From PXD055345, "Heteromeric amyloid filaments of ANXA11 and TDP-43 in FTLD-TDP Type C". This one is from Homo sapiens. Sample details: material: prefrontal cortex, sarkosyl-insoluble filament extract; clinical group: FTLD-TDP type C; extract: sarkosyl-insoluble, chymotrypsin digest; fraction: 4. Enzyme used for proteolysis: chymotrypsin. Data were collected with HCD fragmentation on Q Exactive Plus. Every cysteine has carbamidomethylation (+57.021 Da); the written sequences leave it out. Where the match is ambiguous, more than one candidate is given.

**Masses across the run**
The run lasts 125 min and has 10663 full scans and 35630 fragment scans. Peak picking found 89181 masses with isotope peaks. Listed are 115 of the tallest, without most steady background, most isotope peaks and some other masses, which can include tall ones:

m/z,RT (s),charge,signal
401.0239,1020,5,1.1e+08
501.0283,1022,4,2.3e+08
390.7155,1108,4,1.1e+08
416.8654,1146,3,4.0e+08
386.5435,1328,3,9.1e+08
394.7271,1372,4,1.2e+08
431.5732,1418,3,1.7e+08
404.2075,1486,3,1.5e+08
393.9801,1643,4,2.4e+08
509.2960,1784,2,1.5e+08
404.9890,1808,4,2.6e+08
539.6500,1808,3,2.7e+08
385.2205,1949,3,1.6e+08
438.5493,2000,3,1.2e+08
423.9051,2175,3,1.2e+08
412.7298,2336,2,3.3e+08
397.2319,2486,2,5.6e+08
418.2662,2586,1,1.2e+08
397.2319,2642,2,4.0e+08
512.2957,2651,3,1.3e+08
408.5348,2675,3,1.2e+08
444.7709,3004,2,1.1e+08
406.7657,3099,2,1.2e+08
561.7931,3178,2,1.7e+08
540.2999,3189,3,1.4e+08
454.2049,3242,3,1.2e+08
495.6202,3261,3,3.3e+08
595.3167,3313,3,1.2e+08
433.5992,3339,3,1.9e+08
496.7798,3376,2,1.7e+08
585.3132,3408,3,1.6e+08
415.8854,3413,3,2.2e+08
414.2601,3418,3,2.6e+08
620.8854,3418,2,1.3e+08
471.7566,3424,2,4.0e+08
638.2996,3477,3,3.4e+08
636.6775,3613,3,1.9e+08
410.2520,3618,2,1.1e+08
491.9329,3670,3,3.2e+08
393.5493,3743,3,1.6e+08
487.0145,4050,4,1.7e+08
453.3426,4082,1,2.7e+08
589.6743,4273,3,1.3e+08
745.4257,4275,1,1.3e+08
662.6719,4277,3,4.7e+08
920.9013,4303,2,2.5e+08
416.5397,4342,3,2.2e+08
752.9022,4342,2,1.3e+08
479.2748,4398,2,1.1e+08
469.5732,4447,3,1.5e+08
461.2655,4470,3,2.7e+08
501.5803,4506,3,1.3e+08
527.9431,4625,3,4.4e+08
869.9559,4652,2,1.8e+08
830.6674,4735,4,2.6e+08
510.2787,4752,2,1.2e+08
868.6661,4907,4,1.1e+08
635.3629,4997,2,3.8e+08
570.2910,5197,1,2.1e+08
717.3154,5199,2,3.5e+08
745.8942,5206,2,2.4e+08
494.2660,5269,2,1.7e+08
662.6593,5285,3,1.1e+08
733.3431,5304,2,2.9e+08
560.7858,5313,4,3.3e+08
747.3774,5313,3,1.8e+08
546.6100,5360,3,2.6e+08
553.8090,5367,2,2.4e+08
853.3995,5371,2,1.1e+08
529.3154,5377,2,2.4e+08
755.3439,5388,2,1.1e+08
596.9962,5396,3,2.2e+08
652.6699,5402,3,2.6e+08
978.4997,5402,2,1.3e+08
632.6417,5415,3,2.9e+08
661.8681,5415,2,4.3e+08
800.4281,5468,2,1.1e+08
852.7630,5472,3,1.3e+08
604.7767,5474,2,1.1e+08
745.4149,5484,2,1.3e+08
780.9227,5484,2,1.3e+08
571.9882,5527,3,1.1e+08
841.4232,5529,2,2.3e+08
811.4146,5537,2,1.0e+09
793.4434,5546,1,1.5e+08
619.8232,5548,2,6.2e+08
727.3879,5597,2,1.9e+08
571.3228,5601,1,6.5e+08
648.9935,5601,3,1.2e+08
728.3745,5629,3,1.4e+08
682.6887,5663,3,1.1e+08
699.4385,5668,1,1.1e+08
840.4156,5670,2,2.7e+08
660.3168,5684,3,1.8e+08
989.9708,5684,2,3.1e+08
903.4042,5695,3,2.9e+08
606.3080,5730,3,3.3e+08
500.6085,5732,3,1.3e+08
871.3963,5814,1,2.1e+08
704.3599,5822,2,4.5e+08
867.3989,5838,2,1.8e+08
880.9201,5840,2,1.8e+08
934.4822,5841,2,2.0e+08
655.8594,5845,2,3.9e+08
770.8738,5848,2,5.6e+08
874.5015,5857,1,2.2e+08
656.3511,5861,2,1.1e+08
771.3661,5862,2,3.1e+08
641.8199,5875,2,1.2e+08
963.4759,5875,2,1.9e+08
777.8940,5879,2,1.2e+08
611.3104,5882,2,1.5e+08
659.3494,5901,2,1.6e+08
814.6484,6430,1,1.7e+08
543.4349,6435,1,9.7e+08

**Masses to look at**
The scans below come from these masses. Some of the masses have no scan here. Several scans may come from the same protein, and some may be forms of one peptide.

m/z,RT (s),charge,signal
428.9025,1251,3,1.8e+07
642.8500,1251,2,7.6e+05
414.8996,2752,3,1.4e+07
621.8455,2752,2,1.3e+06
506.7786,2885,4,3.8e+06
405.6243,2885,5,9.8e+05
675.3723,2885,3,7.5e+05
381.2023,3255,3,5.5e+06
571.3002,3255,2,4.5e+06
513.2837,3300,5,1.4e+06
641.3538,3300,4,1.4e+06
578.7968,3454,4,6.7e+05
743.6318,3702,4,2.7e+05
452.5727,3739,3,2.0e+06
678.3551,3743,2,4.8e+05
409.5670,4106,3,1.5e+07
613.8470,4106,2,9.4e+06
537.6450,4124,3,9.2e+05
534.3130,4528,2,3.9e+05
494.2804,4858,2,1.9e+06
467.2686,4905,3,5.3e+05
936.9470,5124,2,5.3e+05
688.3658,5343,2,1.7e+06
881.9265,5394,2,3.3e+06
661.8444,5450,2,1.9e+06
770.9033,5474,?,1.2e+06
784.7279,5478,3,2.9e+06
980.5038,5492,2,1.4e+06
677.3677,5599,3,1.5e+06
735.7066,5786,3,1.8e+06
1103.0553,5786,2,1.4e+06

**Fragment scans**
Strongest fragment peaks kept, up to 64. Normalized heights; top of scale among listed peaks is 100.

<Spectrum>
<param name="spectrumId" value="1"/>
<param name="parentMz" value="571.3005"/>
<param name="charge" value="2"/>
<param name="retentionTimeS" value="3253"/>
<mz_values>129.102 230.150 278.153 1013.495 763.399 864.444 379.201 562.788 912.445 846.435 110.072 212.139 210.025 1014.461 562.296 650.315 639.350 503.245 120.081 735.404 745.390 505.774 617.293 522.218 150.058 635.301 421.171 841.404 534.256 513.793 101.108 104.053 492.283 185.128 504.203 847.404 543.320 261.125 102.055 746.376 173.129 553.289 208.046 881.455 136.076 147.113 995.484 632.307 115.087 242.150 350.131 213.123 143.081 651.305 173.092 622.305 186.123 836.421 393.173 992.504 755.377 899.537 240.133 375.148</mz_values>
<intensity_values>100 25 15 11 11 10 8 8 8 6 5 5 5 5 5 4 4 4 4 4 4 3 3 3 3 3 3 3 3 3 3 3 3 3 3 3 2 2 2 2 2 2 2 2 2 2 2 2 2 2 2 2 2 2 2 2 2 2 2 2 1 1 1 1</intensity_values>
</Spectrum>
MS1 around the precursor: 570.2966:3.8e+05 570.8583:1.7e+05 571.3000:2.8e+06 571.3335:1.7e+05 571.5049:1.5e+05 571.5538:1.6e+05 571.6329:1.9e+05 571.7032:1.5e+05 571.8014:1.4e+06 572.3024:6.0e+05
First choice: KTASDFITKM
Est. probability: 0.99
What each peak is: 150.058: y1, 278.153: y2, 379.201: y3, 492.283: y4, 639.350: y5, 841.404: y7, 912.445: y8, 1013.495: y9, 230.150: b2, 503.245: b5, 650.315: b6, 763.399: b7, 864.444: b8, 261.125: y2-NH3, 995.484: y9-H2O, 212.139: b2-H2O, 213.123: b2-NH3, 632.307: b6-H2O, 745.390: b7-H2O, 746.376: b7-NH3, 846.435: b8-H2O, 101.108: a1, 735.404: a7, 562.296: precursor-H2O 2+, 562.788: precursor-NH3 2+, 173.092: internal TA, 350.131: internal SDF, 375.148: internal TASD, 421.171: internal ASDF, 104.053: M immonium, 120.081: F immonium

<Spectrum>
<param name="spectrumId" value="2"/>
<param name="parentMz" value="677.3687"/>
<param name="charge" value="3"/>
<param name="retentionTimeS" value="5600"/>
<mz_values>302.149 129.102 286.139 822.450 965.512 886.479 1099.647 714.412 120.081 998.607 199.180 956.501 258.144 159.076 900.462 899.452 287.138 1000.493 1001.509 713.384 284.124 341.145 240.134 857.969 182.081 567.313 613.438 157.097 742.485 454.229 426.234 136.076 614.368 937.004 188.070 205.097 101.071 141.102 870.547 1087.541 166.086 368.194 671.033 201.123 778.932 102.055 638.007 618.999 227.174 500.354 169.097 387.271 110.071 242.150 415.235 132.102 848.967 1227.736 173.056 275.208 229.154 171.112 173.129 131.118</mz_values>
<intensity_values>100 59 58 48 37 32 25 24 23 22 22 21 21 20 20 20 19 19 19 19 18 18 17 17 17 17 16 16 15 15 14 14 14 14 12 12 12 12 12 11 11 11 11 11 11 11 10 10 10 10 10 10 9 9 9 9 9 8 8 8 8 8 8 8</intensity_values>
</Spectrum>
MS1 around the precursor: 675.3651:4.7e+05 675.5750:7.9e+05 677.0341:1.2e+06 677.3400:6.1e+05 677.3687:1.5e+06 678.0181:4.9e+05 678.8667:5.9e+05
First choice: VGTGASEAEKTGAQELLRVL via the M+1 peak
Est. probability: 0.99
What each peak is: 132.102: y1, 387.271: y3, 500.354: y4, 613.438: y5, 742.485: y6, 870.547: y7, 1099.647: y10, 1227.736: y11, 614.368: y11 2+, 714.412: y13 2+, 778.932: y14 2+, 822.450: y15 2+, 857.969: y16 2+, 886.479: y17 2+, 937.004: y18 2+, 965.512: y19 2+, 157.097: b2, 258.144: b3, 848.967: y16-H2O 2+, 956.501: y19-H2O 2+, 240.134: b3-H2O, 368.194: b5-H2O, 129.102: a2, 671.033: precursor-H2O 3+, 159.076: internal GT, 199.180: internal LL-CO, 227.174: internal LL, 101.071: Q immonium, 102.055: E immonium

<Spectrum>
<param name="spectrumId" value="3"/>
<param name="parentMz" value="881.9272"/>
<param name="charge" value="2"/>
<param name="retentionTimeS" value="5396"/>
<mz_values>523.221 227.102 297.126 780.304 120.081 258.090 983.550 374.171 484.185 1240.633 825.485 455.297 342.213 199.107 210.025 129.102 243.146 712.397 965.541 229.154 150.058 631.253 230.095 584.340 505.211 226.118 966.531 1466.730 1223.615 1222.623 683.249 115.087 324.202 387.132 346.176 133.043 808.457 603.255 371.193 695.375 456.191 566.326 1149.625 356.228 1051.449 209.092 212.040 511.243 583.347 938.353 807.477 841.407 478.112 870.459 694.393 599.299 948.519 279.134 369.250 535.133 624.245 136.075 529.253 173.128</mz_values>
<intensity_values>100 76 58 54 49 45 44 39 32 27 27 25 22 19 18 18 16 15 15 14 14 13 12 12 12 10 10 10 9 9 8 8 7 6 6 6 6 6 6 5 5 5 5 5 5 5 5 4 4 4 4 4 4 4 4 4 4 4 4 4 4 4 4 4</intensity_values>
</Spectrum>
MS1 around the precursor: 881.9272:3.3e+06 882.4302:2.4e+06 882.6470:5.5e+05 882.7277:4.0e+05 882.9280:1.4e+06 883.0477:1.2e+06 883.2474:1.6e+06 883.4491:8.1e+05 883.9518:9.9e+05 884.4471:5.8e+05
First choice: no confident match

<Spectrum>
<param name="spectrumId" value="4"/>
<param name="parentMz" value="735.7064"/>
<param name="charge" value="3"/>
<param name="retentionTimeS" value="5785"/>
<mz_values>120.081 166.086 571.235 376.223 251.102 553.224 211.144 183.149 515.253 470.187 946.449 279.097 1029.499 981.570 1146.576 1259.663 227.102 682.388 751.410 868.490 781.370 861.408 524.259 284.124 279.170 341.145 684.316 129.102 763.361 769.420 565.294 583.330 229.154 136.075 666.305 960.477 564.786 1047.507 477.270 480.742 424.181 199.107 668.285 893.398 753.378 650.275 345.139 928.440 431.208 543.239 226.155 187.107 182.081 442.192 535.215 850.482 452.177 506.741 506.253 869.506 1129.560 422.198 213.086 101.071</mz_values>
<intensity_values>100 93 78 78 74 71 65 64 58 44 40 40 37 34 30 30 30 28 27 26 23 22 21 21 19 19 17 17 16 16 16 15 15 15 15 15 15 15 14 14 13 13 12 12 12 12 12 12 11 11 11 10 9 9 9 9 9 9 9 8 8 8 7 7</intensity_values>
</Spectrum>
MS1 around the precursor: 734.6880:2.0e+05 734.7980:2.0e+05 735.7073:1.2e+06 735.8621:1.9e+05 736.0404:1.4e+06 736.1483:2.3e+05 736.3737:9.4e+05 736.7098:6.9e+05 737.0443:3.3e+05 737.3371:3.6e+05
First choice: DYPKQTQVSVLPEGGETPLF
Est. probability: 0.99
What each peak is: 166.086: y1, 279.170: y2, 376.223: y3, 477.270: y4, 946.449: y9, 279.097: b2, 861.408: b7, 431.208: b7 2+, 960.477: b8, 480.742: b8 2+, 1047.507: b9, 524.259: b9 2+, 1146.576: b10, 1259.663: b11, 928.440: y9-H2O, 422.198: b7-H2O 2+, 1029.499: b9-H2O, 515.253: b9-H2O 2+, 1129.560: b10-NH3, 564.786: b10-H2O 2+, 251.102: a2, 183.149: internal LP-CO, 187.107: internal VS, 199.107: internal TP, 211.144: internal LP, 226.155: internal PK, 227.102: internal PE, 284.124: internal PEG, 341.145: internal PEGG, 345.139: internal GGET, 470.187: internal PEGGE, 571.235: internal PEGGET, 682.388: internal PKQTQV, 101.071: Q immonium, 120.081: F immonium, 136.075: Y immonium

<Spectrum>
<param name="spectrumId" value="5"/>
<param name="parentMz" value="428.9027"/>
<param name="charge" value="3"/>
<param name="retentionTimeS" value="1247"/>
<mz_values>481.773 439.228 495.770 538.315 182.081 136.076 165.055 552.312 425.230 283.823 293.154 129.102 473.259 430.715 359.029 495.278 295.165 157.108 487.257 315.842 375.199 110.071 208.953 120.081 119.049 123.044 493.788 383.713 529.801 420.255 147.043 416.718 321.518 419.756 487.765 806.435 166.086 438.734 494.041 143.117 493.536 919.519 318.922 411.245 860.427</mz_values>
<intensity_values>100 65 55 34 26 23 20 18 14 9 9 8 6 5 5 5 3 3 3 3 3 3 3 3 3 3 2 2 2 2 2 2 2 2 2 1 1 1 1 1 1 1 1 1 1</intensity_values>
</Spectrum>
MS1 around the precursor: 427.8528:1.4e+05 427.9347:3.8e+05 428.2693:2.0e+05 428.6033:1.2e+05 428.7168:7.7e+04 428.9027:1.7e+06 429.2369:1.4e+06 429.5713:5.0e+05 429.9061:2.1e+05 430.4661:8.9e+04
First choice: RHGGRQGQIIY
Est. probability: 0.90
What each peak is: 182.081: y1, 295.165: y2, 375.199: b7 2+, 439.228: b8 2+, 495.770: b9 2+, 552.312: b10 2+, 860.427: b8-NH3, 430.715: b8-NH3 2+, 487.257: b9-NH3 2+, 110.071: H immonium, 136.076: Y immonium

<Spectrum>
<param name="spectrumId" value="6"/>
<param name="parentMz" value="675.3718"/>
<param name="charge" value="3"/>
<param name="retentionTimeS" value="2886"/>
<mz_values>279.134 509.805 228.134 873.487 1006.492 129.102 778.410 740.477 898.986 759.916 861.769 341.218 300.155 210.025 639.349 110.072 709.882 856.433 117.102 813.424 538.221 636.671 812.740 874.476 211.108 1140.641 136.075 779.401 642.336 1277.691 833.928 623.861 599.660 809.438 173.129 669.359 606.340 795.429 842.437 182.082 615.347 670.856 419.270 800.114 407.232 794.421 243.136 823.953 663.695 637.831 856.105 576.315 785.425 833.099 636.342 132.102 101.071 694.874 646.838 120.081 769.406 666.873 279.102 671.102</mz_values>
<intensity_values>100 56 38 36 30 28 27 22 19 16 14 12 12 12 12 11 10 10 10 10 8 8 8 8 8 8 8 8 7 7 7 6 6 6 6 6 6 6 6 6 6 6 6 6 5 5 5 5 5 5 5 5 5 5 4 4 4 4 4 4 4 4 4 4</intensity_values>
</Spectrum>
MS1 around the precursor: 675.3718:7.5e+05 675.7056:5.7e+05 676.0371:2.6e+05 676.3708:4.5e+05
First choice: VQLQHGDIDKRVEVKPY
Est. probability: 0.90
What each peak is: 182.082: y1, 279.134: y2, 407.232: y3, 509.805: y8 2+, 623.861: y10 2+, 709.882: y12 2+, 778.410: y13 2+, 842.437: y14 2+, 898.986: y15 2+, 599.660: y15 3+, 228.134: b2, 341.218: b3, 606.340: b5, 1006.492: b9, 809.438: b14 2+, 873.487: b15 2+, 615.347: y10-NH3 2+, 769.406: y13-H2O 2+, 833.928: y14-NH3 2+, 211.108: b2-NH3, 669.359: precursor-H2O 3+, 101.071: Q immonium, 110.072: H immonium, 136.075: Y immonium

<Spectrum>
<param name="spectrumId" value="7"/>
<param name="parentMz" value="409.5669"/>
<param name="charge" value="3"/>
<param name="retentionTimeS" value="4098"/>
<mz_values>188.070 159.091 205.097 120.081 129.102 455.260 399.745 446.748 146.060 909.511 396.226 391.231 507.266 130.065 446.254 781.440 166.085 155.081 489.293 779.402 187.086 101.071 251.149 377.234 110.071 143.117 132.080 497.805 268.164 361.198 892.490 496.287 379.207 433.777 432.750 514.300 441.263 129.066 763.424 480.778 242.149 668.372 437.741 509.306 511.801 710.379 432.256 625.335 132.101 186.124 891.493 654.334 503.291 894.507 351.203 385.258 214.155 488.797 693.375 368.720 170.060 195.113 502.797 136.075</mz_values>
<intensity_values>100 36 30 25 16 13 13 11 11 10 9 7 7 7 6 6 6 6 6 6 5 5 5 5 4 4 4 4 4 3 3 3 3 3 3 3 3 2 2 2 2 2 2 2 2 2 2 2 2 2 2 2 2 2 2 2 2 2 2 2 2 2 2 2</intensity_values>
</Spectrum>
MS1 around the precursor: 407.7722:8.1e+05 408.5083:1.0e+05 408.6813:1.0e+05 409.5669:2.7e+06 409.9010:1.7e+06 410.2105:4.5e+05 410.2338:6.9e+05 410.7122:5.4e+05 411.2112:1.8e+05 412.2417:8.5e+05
First choice: KAGKEPGLQIW
Est. probability: 0.99
What each peak is: 205.097: y1, 385.258: b4, 514.300: b5, 668.372: b7, 391.231: b8 2+, 909.511: b9, 455.260: b9 2+, 511.801: b10 2+, 187.086: y1-H2O, 120.081: b3-H2O 2+, 496.287: b5-H2O, 891.493: b9-H2O, 892.490: b9-NH3, 446.254: b9-H2O 2+, 446.748: b9-NH3 2+, 502.797: b10-H2O 2+, 503.291: b10-NH3 2+, 268.164: internal PGL, 396.226: internal PGLQ, 509.306: internal PGLQI, 101.071: Q immonium, 159.091: W immonium

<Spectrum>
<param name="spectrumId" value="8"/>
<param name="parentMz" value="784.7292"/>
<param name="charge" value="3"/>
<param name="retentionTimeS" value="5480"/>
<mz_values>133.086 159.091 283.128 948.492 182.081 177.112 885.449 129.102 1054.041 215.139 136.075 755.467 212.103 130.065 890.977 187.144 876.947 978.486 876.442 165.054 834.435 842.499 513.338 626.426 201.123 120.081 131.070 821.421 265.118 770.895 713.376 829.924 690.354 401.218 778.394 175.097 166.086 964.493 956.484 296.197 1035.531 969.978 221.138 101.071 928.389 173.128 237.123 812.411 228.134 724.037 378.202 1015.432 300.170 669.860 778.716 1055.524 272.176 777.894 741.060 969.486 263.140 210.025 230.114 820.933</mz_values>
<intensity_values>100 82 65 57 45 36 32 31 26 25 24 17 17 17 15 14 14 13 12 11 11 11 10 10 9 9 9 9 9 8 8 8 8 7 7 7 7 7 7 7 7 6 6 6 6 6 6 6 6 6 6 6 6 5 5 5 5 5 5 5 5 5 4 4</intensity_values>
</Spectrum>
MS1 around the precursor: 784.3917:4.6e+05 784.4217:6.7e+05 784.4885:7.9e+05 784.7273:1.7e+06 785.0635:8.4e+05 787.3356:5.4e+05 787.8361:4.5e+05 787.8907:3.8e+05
First choice: ISIKAIESPNKEDDTQWLTY via the M+1 peak
Est. probability: 0.99
What each peak is: 182.081: y1, 283.128: y2, 201.123: b2, 513.338: b5, 626.426: b6, 755.467: b7, 842.499: b8, 713.376: b13 2+, 770.895: b14 2+, 821.421: b15 2+, 885.449: b16 2+, 978.486: b17 2+, 265.118: y2-H2O, 378.202: y3-H2O, 296.197: b3-H2O, 812.411: b15-H2O 2+, 876.442: b16-H2O 2+, 969.486: b17-H2O 2+, 969.978: b17-NH3 2+, 173.128: a2, 778.394: precursor-H2O 3+, 778.716: precursor-NH3 3+, 187.144: internal LT-CO, 212.103: internal PN, 215.139: internal LT, 230.114: internal TQ, 272.176: internal WL-CO, 300.170: internal WL, 401.218: internal WLT, 101.071: Q immonium, 136.075: Y immonium, 159.091: W immonium, 876.947: b16-H2O 2+ iso1

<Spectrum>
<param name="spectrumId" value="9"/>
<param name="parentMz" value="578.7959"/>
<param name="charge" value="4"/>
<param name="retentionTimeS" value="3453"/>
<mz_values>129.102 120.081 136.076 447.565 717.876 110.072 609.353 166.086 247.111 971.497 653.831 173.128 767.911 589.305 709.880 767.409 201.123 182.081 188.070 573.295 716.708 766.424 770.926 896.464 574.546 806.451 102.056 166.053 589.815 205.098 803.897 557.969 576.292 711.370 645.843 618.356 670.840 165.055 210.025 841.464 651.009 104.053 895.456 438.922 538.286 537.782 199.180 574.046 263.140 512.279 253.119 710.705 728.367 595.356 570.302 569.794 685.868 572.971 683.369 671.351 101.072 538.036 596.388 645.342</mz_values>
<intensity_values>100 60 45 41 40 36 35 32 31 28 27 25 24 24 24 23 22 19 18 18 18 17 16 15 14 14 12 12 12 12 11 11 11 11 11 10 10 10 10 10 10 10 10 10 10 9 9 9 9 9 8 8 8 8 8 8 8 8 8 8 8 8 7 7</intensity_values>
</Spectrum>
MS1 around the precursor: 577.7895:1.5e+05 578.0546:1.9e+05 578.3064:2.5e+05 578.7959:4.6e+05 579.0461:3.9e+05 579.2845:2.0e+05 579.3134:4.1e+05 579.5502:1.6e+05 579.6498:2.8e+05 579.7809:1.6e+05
First choice: no peptide assigned

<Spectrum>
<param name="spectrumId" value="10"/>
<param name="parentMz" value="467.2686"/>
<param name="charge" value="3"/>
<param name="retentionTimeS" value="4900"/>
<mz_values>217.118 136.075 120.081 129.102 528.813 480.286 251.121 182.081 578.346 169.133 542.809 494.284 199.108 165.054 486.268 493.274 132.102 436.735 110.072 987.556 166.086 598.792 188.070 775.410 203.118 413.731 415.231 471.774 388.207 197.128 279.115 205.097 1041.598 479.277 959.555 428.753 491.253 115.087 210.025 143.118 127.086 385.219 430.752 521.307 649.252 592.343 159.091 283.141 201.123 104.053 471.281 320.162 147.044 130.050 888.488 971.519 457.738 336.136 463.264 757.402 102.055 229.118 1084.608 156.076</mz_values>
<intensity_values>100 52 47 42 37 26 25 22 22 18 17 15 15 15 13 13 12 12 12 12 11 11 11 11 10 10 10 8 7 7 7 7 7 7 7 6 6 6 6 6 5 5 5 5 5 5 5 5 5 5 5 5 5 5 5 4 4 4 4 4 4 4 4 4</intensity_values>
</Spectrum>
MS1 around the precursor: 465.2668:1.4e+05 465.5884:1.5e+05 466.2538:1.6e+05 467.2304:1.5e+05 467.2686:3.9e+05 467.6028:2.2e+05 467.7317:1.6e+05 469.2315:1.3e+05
First choice: RVEKFDLVPVPT
Est. probability: 0.99
What each peak is: 217.118: y2, 415.231: y11 3+, 385.219: b3, 775.410: b6, 388.207: b6 2+, 888.488: b7, 987.556: b8, 494.284: b8 2+, 1084.608: b9, 542.809: b9 2+, 592.343: b10 2+, 102.055: y1-H2O, 199.108: y2-H2O, 120.081: b2-NH3 2+, 757.402: b6-H2O

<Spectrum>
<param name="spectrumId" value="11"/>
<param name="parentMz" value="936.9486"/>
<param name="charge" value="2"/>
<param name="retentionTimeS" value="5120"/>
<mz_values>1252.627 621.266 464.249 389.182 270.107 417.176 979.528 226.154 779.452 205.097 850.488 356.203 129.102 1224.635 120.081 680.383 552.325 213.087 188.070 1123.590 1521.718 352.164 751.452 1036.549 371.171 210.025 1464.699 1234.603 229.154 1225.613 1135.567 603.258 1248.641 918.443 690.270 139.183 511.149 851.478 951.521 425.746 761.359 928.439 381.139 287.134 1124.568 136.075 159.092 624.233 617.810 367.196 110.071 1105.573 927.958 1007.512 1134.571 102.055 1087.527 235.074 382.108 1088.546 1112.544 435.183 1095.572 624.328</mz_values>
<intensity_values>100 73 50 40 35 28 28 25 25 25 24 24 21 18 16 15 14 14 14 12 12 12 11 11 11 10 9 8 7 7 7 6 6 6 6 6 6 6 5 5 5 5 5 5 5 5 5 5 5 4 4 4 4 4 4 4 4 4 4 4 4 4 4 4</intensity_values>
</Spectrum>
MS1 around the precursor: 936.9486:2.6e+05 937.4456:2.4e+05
First choice: RAQPVQVAEGSEPDGFW
Est. probability: 0.99
What each peak is: 205.097: y1, 352.164: y2, 621.266: y5, 356.203: b3, 552.325: b5, 680.383: b6, 779.452: b7, 850.488: b8, 425.746: b8 2+, 979.528: b9, 1036.549: b10, 1123.590: b11, 1252.627: b12, 1464.699: b14, 1521.718: b15, 761.359: b15 2+, 603.258: y5-H2O, 1105.573: b11-H2O, 1234.603: b12-H2O, 617.810: b12-H2O 2+, 751.452: a7, 1224.635: a12, 928.439: precursor-NH3 2+, 213.087: internal PD, 270.107: internal PDG, 417.176: internal PDGF, 102.055: E immonium, 120.081: F immonium, 159.092: W immonium

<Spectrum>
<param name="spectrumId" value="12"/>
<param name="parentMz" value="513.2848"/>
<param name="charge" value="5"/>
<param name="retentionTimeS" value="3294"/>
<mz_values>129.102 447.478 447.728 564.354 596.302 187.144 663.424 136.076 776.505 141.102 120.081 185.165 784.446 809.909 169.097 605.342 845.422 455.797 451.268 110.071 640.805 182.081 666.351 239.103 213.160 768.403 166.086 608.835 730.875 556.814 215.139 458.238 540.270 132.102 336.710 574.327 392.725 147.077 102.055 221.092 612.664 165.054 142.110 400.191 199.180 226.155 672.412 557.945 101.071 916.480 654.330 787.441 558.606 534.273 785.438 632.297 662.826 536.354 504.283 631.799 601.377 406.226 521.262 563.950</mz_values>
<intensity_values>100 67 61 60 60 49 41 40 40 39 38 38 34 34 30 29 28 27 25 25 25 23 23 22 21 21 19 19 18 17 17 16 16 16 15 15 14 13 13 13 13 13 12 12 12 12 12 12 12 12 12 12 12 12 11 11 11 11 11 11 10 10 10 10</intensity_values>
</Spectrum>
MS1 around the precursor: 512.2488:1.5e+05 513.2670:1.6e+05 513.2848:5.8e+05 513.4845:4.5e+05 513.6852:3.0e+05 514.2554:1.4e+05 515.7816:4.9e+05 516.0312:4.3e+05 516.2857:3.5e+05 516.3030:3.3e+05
First choice: VLGPKPALPAGTEDTAKEDAANRKL
Est. probability: 0.99
What each peak is: 132.102: y1, 601.377: y5, 672.412: y6, 336.710: y6 2+, 787.441: y7, 916.480: y8, 608.835: y11 2+, 406.226: y11 3+, 666.351: y12 2+, 730.875: y13 2+, 521.262: y14 3+, 809.909: y15 2+, 540.270: y15 3+, 845.422: y16 2+, 563.950: y16 3+, 596.302: y17 3+, 213.160: b2, 663.424: b7, 776.505: b8, 768.403: b23 3+, 185.165: a2, 102.055: E immonium

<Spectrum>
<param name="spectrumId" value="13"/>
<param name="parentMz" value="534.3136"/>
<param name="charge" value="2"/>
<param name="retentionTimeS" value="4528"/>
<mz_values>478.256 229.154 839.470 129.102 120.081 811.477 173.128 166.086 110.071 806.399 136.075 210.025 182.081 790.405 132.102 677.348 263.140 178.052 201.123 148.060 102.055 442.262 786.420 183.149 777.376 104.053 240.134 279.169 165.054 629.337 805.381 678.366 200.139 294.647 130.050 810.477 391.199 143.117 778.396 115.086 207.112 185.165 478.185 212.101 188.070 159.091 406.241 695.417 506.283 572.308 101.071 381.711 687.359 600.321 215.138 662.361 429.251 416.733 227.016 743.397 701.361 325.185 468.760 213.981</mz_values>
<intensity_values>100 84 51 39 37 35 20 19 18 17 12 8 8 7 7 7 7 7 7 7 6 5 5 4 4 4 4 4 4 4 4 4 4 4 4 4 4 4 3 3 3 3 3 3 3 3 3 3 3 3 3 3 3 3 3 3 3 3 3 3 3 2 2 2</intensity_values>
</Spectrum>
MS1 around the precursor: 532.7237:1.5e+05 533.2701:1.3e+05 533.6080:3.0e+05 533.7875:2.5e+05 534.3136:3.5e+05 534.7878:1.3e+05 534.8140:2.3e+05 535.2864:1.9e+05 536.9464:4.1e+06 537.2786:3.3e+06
First choice: GSLSRAGPLPL
Est. probability: 0.65
What each peak is: 132.102: y1, 229.154: y2, 810.477: y8, 572.308: b6, 629.337: b7, 839.470: b9, 468.760: b10 2+, 240.134: b3-H2O, 811.477: a9

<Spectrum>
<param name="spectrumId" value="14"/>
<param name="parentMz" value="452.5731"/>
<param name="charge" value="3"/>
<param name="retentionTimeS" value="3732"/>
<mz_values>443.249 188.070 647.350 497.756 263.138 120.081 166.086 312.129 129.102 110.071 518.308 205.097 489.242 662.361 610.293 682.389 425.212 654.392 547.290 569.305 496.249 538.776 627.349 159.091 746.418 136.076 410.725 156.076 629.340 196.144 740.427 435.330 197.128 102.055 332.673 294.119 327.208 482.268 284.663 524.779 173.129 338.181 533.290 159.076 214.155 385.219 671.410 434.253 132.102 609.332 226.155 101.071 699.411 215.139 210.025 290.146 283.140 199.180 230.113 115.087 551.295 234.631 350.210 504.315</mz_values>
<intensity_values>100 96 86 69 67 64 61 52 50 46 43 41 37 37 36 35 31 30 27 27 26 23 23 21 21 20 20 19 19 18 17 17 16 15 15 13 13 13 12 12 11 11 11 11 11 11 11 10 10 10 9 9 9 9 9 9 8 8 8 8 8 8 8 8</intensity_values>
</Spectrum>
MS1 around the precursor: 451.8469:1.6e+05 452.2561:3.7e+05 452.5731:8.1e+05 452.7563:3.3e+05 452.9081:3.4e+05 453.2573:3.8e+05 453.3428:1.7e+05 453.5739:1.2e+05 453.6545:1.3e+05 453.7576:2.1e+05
First choice: SSHIANVERVPF
Est. probability: 0.99
What each peak is: 166.086: y1, 263.138: y2, 518.308: y4, 647.350: y5, 746.418: y6, 312.129: b3, 425.212: b4, 496.249: b5, 610.293: b6, 497.756: b9 2+, 547.290: b10 2+, 629.340: y5-H2O, 294.119: b3-H2O, 489.242: b9-NH3 2+, 538.776: b10-NH3 2+, 197.128: internal VP, 338.181: internal SHI, 385.219: internal VER, 482.268: internal ERVP, 102.055: E immonium, 110.071: H immonium, 120.081: F immonium

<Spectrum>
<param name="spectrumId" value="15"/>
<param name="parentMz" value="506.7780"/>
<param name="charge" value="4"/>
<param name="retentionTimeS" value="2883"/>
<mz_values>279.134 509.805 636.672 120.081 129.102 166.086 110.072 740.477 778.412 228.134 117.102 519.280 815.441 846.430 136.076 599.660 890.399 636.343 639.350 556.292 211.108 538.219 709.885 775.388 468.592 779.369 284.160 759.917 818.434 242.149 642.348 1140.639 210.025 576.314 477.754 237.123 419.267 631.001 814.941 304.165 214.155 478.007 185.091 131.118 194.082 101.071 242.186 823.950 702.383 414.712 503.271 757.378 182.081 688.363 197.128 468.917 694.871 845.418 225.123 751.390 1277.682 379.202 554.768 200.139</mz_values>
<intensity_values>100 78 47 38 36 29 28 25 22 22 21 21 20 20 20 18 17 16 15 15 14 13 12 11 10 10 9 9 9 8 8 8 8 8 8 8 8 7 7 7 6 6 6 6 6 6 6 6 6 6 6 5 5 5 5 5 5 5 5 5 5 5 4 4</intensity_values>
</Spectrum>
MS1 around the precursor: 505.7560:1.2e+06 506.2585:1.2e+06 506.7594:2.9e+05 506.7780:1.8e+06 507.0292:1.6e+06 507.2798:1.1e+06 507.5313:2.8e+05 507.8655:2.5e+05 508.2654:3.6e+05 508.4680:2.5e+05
The same neutral mass as scan 6, at another charge and at about the same time. Recurring here: that scan's b2, y1, y2, y8 2+, y12 2+, y13 2+ and y15 3+.
First choice: VQLQHGDIDKRVEVKPY
Est. probability: 0.99
What each peak is: 182.081: y1, 279.134: y2, 509.805: y8 2+, 709.885: y12 2+, 778.412: y13 2+, 519.280: y13 3+, 599.660: y15 3+, 642.348: y16 3+, 228.134: b2, 211.108: b2-NH3, 751.390: b13-NH3 2+, 200.139: a2, 101.071: Q immonium, 110.072: H immonium, 136.076: Y immonium

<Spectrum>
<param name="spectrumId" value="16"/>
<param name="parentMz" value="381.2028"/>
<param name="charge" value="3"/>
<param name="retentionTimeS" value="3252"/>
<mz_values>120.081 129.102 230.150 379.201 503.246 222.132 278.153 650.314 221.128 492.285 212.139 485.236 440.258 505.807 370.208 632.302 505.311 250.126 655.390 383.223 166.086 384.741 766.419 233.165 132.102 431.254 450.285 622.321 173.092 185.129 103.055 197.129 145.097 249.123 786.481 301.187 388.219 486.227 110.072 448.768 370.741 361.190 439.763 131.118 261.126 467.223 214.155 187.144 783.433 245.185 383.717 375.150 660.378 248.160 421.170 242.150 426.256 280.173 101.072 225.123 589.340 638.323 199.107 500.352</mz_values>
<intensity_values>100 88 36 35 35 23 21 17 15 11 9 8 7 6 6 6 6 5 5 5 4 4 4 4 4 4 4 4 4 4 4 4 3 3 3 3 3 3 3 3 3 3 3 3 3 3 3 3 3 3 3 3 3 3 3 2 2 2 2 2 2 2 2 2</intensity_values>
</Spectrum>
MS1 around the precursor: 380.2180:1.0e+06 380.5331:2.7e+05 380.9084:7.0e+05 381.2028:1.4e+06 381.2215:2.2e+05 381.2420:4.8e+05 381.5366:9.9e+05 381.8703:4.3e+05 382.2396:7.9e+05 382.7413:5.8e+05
Same neutral mass as scan 1, in a different charge state and at about the same time. Shared peaks include scan 1's b2, b5, b6, y2, y3 and y4.
First choice: KTASDFITKM
Est. probability: 0.99
What each peak is: 278.153: y2, 379.201: y3, 492.285: y4, 230.150: b2, 301.187: b3, 388.219: b4, 503.246: b5, 650.314: b6, 261.126: y2-NH3, 361.190: y3-H2O, 622.321: y5-NH3, 212.139: b2-H2O, 370.208: b4-H2O, 485.236: b5-H2O, 632.302: b6-H2O, 145.097: internal TA-CO, 173.092: internal TA, 375.150: internal TASD, 421.170: internal ASDF, 120.081: F immonium

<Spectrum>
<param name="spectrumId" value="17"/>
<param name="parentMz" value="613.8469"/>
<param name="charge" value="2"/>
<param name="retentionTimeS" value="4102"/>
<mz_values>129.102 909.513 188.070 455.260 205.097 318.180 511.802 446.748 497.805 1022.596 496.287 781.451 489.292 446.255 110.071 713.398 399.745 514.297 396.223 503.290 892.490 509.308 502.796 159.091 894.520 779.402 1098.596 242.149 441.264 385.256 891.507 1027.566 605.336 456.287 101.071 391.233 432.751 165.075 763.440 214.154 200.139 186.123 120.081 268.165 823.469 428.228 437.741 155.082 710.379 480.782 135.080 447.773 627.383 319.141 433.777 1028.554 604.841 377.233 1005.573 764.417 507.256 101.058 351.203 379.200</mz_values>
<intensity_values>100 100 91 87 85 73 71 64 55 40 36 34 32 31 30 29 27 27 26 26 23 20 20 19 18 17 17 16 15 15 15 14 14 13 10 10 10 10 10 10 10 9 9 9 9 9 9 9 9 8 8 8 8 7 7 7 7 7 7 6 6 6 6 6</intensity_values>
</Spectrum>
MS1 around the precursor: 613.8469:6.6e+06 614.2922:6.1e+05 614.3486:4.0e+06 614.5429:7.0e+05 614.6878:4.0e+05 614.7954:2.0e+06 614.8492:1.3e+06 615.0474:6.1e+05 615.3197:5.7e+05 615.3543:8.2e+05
The same neutral mass as scan 7, in a different charge state and at about the same time. Shared peaks include that scan's b4, b5, b8 2+, b9, b9 2+, b10 2+ and y1.
First choice: KAGKEPGLQIW
Est. probability: 0.99
What each peak is: 205.097: y1, 318.180: y2, 713.398: y6, 1098.596: y10, 200.139: b2, 385.256: b4, 514.297: b5, 781.451: b8, 391.233: b8 2+, 909.513: b9, 455.260: b9 2+, 1022.596: b10, 511.802: b10 2+, 428.228: y3-H2O, 496.287: b5-H2O, 763.440: b8-H2O, 891.507: b9-H2O, 892.490: b9-NH3, 446.255: b9-H2O 2+, 446.748: b9-NH3 2+, 1005.573: b10-NH3, 502.796: b10-H2O 2+, 503.290: b10-NH3 2+, 604.841: precursor-H2O 2+, 605.336: precursor-NH3 2+, 155.082: internal PG, 186.123: internal GK, 214.154: internal LQ-CO, 242.149: internal LQ, 268.165: internal PGL, 396.223: internal PGLQ, 509.308: internal PGLQI, 101.071: Q immonium, 159.091: W immonium

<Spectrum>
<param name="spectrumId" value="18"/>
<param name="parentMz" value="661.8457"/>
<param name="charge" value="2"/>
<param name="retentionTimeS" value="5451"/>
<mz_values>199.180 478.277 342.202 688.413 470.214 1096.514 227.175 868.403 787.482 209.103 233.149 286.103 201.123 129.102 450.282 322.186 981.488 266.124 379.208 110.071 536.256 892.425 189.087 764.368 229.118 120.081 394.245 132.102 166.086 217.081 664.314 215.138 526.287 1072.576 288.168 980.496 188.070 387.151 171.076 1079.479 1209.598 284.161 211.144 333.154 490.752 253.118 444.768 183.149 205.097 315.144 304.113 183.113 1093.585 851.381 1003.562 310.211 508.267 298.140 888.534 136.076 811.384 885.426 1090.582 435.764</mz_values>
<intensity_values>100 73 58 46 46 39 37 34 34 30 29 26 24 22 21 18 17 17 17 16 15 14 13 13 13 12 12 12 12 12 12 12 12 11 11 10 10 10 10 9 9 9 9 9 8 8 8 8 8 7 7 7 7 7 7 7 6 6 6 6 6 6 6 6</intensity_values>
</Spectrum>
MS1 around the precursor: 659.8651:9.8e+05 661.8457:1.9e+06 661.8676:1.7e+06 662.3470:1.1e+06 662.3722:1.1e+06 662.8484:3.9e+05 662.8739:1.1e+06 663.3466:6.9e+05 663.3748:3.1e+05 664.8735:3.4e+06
First choice: ILDLGNNIHQW
Est. probability: 0.99
What each peak is: 205.097: y1, 333.154: y2, 470.214: y3, 811.384: y6, 868.403: y7, 981.488: y8, 1096.514: y9, 1209.598: y10, 227.175: b2, 342.202: b3, 315.144: y2-H2O, 851.381: y7-NH3, 1079.479: y9-NH3, 199.180: a2, 379.208: internal IHQ, 110.071: H immonium

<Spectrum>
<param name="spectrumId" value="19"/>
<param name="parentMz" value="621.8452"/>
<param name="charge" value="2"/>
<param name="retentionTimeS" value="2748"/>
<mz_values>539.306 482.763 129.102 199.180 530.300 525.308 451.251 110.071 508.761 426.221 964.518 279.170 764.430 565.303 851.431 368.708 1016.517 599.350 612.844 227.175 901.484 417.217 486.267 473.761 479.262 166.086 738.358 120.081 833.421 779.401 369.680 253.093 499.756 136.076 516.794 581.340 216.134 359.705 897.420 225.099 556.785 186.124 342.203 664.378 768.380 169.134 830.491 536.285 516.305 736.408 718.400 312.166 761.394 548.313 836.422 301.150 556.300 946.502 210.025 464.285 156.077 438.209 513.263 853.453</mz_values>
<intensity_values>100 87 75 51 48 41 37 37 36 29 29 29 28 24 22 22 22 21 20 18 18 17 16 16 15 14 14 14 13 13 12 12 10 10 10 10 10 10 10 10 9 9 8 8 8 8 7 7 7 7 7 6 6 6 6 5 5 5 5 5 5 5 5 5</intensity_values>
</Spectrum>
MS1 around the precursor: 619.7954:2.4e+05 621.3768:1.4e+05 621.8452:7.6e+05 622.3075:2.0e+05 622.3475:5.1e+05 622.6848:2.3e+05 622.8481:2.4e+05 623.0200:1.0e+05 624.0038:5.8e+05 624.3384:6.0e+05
First choice: ILDHGKDGKIF
Est. probability: 0.99
What each peak is: 166.086: y1, 279.170: y2, 464.285: y4, 764.430: y7, 901.484: y8, 451.251: y8 2+, 1016.517: y9, 508.761: y9 2+, 565.303: y10 2+, 227.175: b2, 342.203: b3, 479.262: b4, 536.285: b5, 664.378: b6, 779.401: b7, 836.422: b8, 964.518: b9, 482.763: b9 2+, 539.306: b10 2+, 499.756: y9-H2O 2+, 556.300: y10-H2O 2+, 556.785: y10-NH3 2+, 761.394: b7-H2O, 946.502: b9-H2O, 473.761: b9-H2O 2+, 530.300: b10-H2O 2+, 199.180: a2, 612.844: precursor-H2O 2+, 186.124: internal GK, 225.099: internal DH-CO, 253.093: internal DH, 301.150: internal GKD, 438.209: internal DHGK, 110.071: H immonium, 120.081: F immonium

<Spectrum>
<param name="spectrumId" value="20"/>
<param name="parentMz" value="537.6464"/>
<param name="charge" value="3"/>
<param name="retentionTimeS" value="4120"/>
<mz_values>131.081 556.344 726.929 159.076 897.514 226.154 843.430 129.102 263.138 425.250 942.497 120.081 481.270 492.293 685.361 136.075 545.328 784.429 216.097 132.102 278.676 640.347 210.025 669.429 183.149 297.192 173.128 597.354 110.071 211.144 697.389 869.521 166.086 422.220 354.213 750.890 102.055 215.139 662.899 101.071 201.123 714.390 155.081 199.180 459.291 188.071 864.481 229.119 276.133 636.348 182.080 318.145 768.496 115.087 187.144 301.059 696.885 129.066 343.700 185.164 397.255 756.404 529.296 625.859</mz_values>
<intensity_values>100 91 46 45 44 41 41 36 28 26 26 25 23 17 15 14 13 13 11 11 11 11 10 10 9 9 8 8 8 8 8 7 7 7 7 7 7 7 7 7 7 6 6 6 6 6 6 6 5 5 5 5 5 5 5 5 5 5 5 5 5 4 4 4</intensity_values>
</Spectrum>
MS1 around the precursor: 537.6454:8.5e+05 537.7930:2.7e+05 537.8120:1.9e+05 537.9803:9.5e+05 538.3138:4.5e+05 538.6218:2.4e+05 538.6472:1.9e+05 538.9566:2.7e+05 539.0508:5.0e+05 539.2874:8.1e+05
First choice: SAGATRAVEVLPKAGAL
Est. probability: 0.99
What each peak is: 132.102: y1, 459.291: y5, 556.344: y6, 278.676: y6 2+, 669.429: y7, 768.496: y8, 662.899: y13 2+, 726.929: y15 2+, 159.076: b2, 216.097: b3, 714.390: b8, 843.430: b9, 422.220: b9 2+, 942.497: b10, 131.081: a2, 101.071: internal AG-CO, 129.066: internal AG, 183.149: internal LP-CO, 201.123: internal VE-CO, 211.144: internal LP, 226.154: internal PK, 229.119: internal VE, 297.192: internal PKA, 354.213: internal PKAG, 425.250: internal PKAGA, 102.055: E immonium

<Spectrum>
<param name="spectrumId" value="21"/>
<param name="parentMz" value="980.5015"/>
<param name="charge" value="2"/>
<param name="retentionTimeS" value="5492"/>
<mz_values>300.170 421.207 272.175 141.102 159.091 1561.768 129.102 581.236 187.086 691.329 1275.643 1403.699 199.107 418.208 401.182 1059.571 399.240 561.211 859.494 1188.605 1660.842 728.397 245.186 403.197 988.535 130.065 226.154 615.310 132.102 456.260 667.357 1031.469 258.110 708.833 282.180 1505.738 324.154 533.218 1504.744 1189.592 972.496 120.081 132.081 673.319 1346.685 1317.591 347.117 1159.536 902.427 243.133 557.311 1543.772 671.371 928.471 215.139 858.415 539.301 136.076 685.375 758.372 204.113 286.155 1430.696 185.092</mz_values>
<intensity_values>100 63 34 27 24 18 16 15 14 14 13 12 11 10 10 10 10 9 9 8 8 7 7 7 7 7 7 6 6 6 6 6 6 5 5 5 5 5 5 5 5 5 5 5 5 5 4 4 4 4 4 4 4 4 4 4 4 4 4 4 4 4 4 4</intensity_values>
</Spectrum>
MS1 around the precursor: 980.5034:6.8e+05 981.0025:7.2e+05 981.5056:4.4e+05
First choice: LWVGTGASEAEKTGAQELL
Est. probability: 0.99
What each peak is: 132.102: y1, 245.186: y2, 859.494: y8, 988.535: y9, 1059.571: y10, 1188.605: y11, 1275.643: y12, 1346.685: y13, 1403.699: y14, 1504.744: y15, 1561.768: y16, 1660.842: y17, 300.170: b2, 399.240: b3, 456.260: b4, 557.311: b5, 685.375: b7, 615.310: b12 2+, 858.415: b17 2+, 1543.772: y16-H2O, 539.301: b5-H2O, 667.357: b7-H2O, 272.175: a2, 215.139: internal EL-CO, 243.133: internal EL, 258.110: internal QE, 286.155: internal WV, 159.091: W immonium, 1505.738: y15 iso1

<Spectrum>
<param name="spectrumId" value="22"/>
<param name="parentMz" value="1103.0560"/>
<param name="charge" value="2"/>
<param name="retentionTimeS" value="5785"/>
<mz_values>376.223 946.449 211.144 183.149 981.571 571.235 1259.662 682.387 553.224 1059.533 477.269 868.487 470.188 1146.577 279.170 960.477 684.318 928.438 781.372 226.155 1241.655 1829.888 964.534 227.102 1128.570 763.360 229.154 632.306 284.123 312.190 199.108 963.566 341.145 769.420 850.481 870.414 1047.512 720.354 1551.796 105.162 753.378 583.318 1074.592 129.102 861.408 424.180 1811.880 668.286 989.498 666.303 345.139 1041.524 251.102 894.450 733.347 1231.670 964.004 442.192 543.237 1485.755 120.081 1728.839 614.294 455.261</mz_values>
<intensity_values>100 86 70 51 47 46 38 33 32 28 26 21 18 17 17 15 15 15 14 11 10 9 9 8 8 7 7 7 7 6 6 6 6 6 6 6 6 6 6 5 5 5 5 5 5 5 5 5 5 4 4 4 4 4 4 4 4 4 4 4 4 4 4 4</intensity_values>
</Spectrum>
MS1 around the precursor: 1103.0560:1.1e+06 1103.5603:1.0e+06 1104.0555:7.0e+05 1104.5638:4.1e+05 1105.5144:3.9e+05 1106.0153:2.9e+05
The same neutral mass as scan 4, at another charge and at about the same time. The peaks in common include scan 4's b8, b9, b10, b11, y2, y3, y4 and y9.
First choice: DYPKQTQVSVLPEGGETPLF
Est. probability: 0.99
What each peak is: 279.170: y2, 376.223: y3, 477.269: y4, 720.354: y7, 946.449: y9, 1059.533: y10, 964.004: y18 2+, 632.306: b5, 733.347: b6, 861.408: b7, 960.477: b8, 1047.512: b9, 1146.577: b10, 1259.662: b11, 1485.755: b13, 1728.839: b16, 1829.888: b17, 928.438: y9-H2O, 1041.524: y10-H2O, 614.294: b5-H2O, 1128.570: b10-H2O, 1241.655: b11-H2O, 1811.880: b17-H2O, 251.102: a2, 1231.670: a11, 183.149: internal LP-CO, 199.108: internal TP, 211.144: internal LP, 226.155: internal PK, 227.102: internal PE, 284.123: internal PEG, 312.190: internal TPL, 341.145: internal PEGG, 345.139: internal GGET, 455.261: internal PKQT, 470.188: internal PEGGE, 571.235: internal PEGGET, 583.318: internal PKQTQ, 682.387: internal PKQTQV, 120.081: F immonium

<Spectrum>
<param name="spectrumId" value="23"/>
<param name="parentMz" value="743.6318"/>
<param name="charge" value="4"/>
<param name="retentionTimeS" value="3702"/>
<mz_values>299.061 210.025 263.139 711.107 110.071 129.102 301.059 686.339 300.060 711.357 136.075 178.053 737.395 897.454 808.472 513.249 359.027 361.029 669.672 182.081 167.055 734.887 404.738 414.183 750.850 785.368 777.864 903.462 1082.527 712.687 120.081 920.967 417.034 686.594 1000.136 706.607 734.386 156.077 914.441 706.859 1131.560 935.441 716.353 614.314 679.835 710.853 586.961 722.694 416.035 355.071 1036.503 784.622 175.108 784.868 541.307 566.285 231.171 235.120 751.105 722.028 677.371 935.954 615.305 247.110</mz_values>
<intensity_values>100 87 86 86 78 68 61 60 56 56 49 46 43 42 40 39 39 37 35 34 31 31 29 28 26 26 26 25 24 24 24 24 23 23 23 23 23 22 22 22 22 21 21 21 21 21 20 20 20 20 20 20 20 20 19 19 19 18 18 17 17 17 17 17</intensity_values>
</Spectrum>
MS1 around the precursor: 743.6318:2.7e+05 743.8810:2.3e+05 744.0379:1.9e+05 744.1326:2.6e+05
First choice: IVGRDPAGMPHPETGKDLYEPSHGAKVL
Est. probability: 0.60
What each peak is: 231.171: y2, 808.472: y8, 404.738: y8 2+, 920.967: y17 2+, 614.314: y17 3+, 541.307: b5, 897.454: b9, 1131.560: b11, 566.285: b11 2+, 586.961: b17 3+, 1082.527: b20 2+, 722.028: b20 3+, 914.441: b26 3+, 110.071: H immonium, 136.075: Y immonium

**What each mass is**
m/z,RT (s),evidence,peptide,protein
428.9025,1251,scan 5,RHGGRQGQIIY,GSN
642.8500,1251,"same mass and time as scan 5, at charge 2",RHGGRQGQIIY,GSN
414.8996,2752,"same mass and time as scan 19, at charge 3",ILDHGKDGKIF,GSN
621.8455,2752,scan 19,ILDHGKDGKIF,GSN
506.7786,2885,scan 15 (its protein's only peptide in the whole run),VQLQHGDIDKRVEVKPY,CPEB2 (rests on one peptide)
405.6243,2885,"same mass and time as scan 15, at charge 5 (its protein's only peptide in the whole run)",VQLQHGDIDKRVEVKPY,CPEB2 (rests on one peptide)
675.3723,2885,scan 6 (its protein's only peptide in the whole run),VQLQHGDIDKRVEVKPY,CPEB2 (rests on one peptide)
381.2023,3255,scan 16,KTASDFITKM,GSN
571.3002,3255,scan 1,KTASDFITKM,GSN
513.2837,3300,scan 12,VLGPKPALPAGTEDTAKEDAANRKL,GSN
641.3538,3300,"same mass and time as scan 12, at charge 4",VLGPKPALPAGTEDTAKEDAANRKL,GSN
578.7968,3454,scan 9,not assigned,-
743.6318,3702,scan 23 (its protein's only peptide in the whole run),IVGRDPAGMPHPETGKDLYEPSHGAKVL (uncertain),"PAPSS1, if the peptide is right (rests on one peptide)"
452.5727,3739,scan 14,SSHIANVERVPF,GSN
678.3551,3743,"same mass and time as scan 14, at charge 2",SSHIANVERVPF,GSN
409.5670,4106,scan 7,KAGKEPGLQIW,GSN
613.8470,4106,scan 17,KAGKEPGLQIW,GSN
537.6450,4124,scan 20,SAGATRAVEVLPKAGAL,GSN
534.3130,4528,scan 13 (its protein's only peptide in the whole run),GSLSRAGPLPL (uncertain),"ZNF385A, if the peptide is right (rests on one peptide)"
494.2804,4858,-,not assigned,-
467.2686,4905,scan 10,RVEKFDLVPVPT,GSN
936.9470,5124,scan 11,RAQPVQVAEGSEPDGFW,GSN
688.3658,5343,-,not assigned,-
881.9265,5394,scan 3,not assigned,-
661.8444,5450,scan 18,ILDLGNNIHQW,GSN
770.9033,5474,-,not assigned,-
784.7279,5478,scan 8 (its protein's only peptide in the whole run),ISIKAIESPNKEDDTQWLTY via the M+1 peak,REEP5 (rests on one peptide)
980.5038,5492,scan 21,LWVGTGASEAEKTGAQELL,GSN
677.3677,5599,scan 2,VGTGASEAEKTGAQELLRVL via the M+1 peak,GSN
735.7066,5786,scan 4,DYPKQTQVSVLPEGGETPLF,GSN
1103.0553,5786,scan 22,DYPKQTQVSVLPEGGETPLF,GSN

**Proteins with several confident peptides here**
- Scans 1, 2, 4, 5, 7, 10, 11, 12, 14, 16, 17, 18, 19, 20, 21 and 22: 13 peptides of Gelsolin (GSN, P06396). These scans cover residues 61-83, 217-227, 273-297, 333-343, 360-389, 411-422, 481-491, 572-588 and 604-642 of its 782 residues.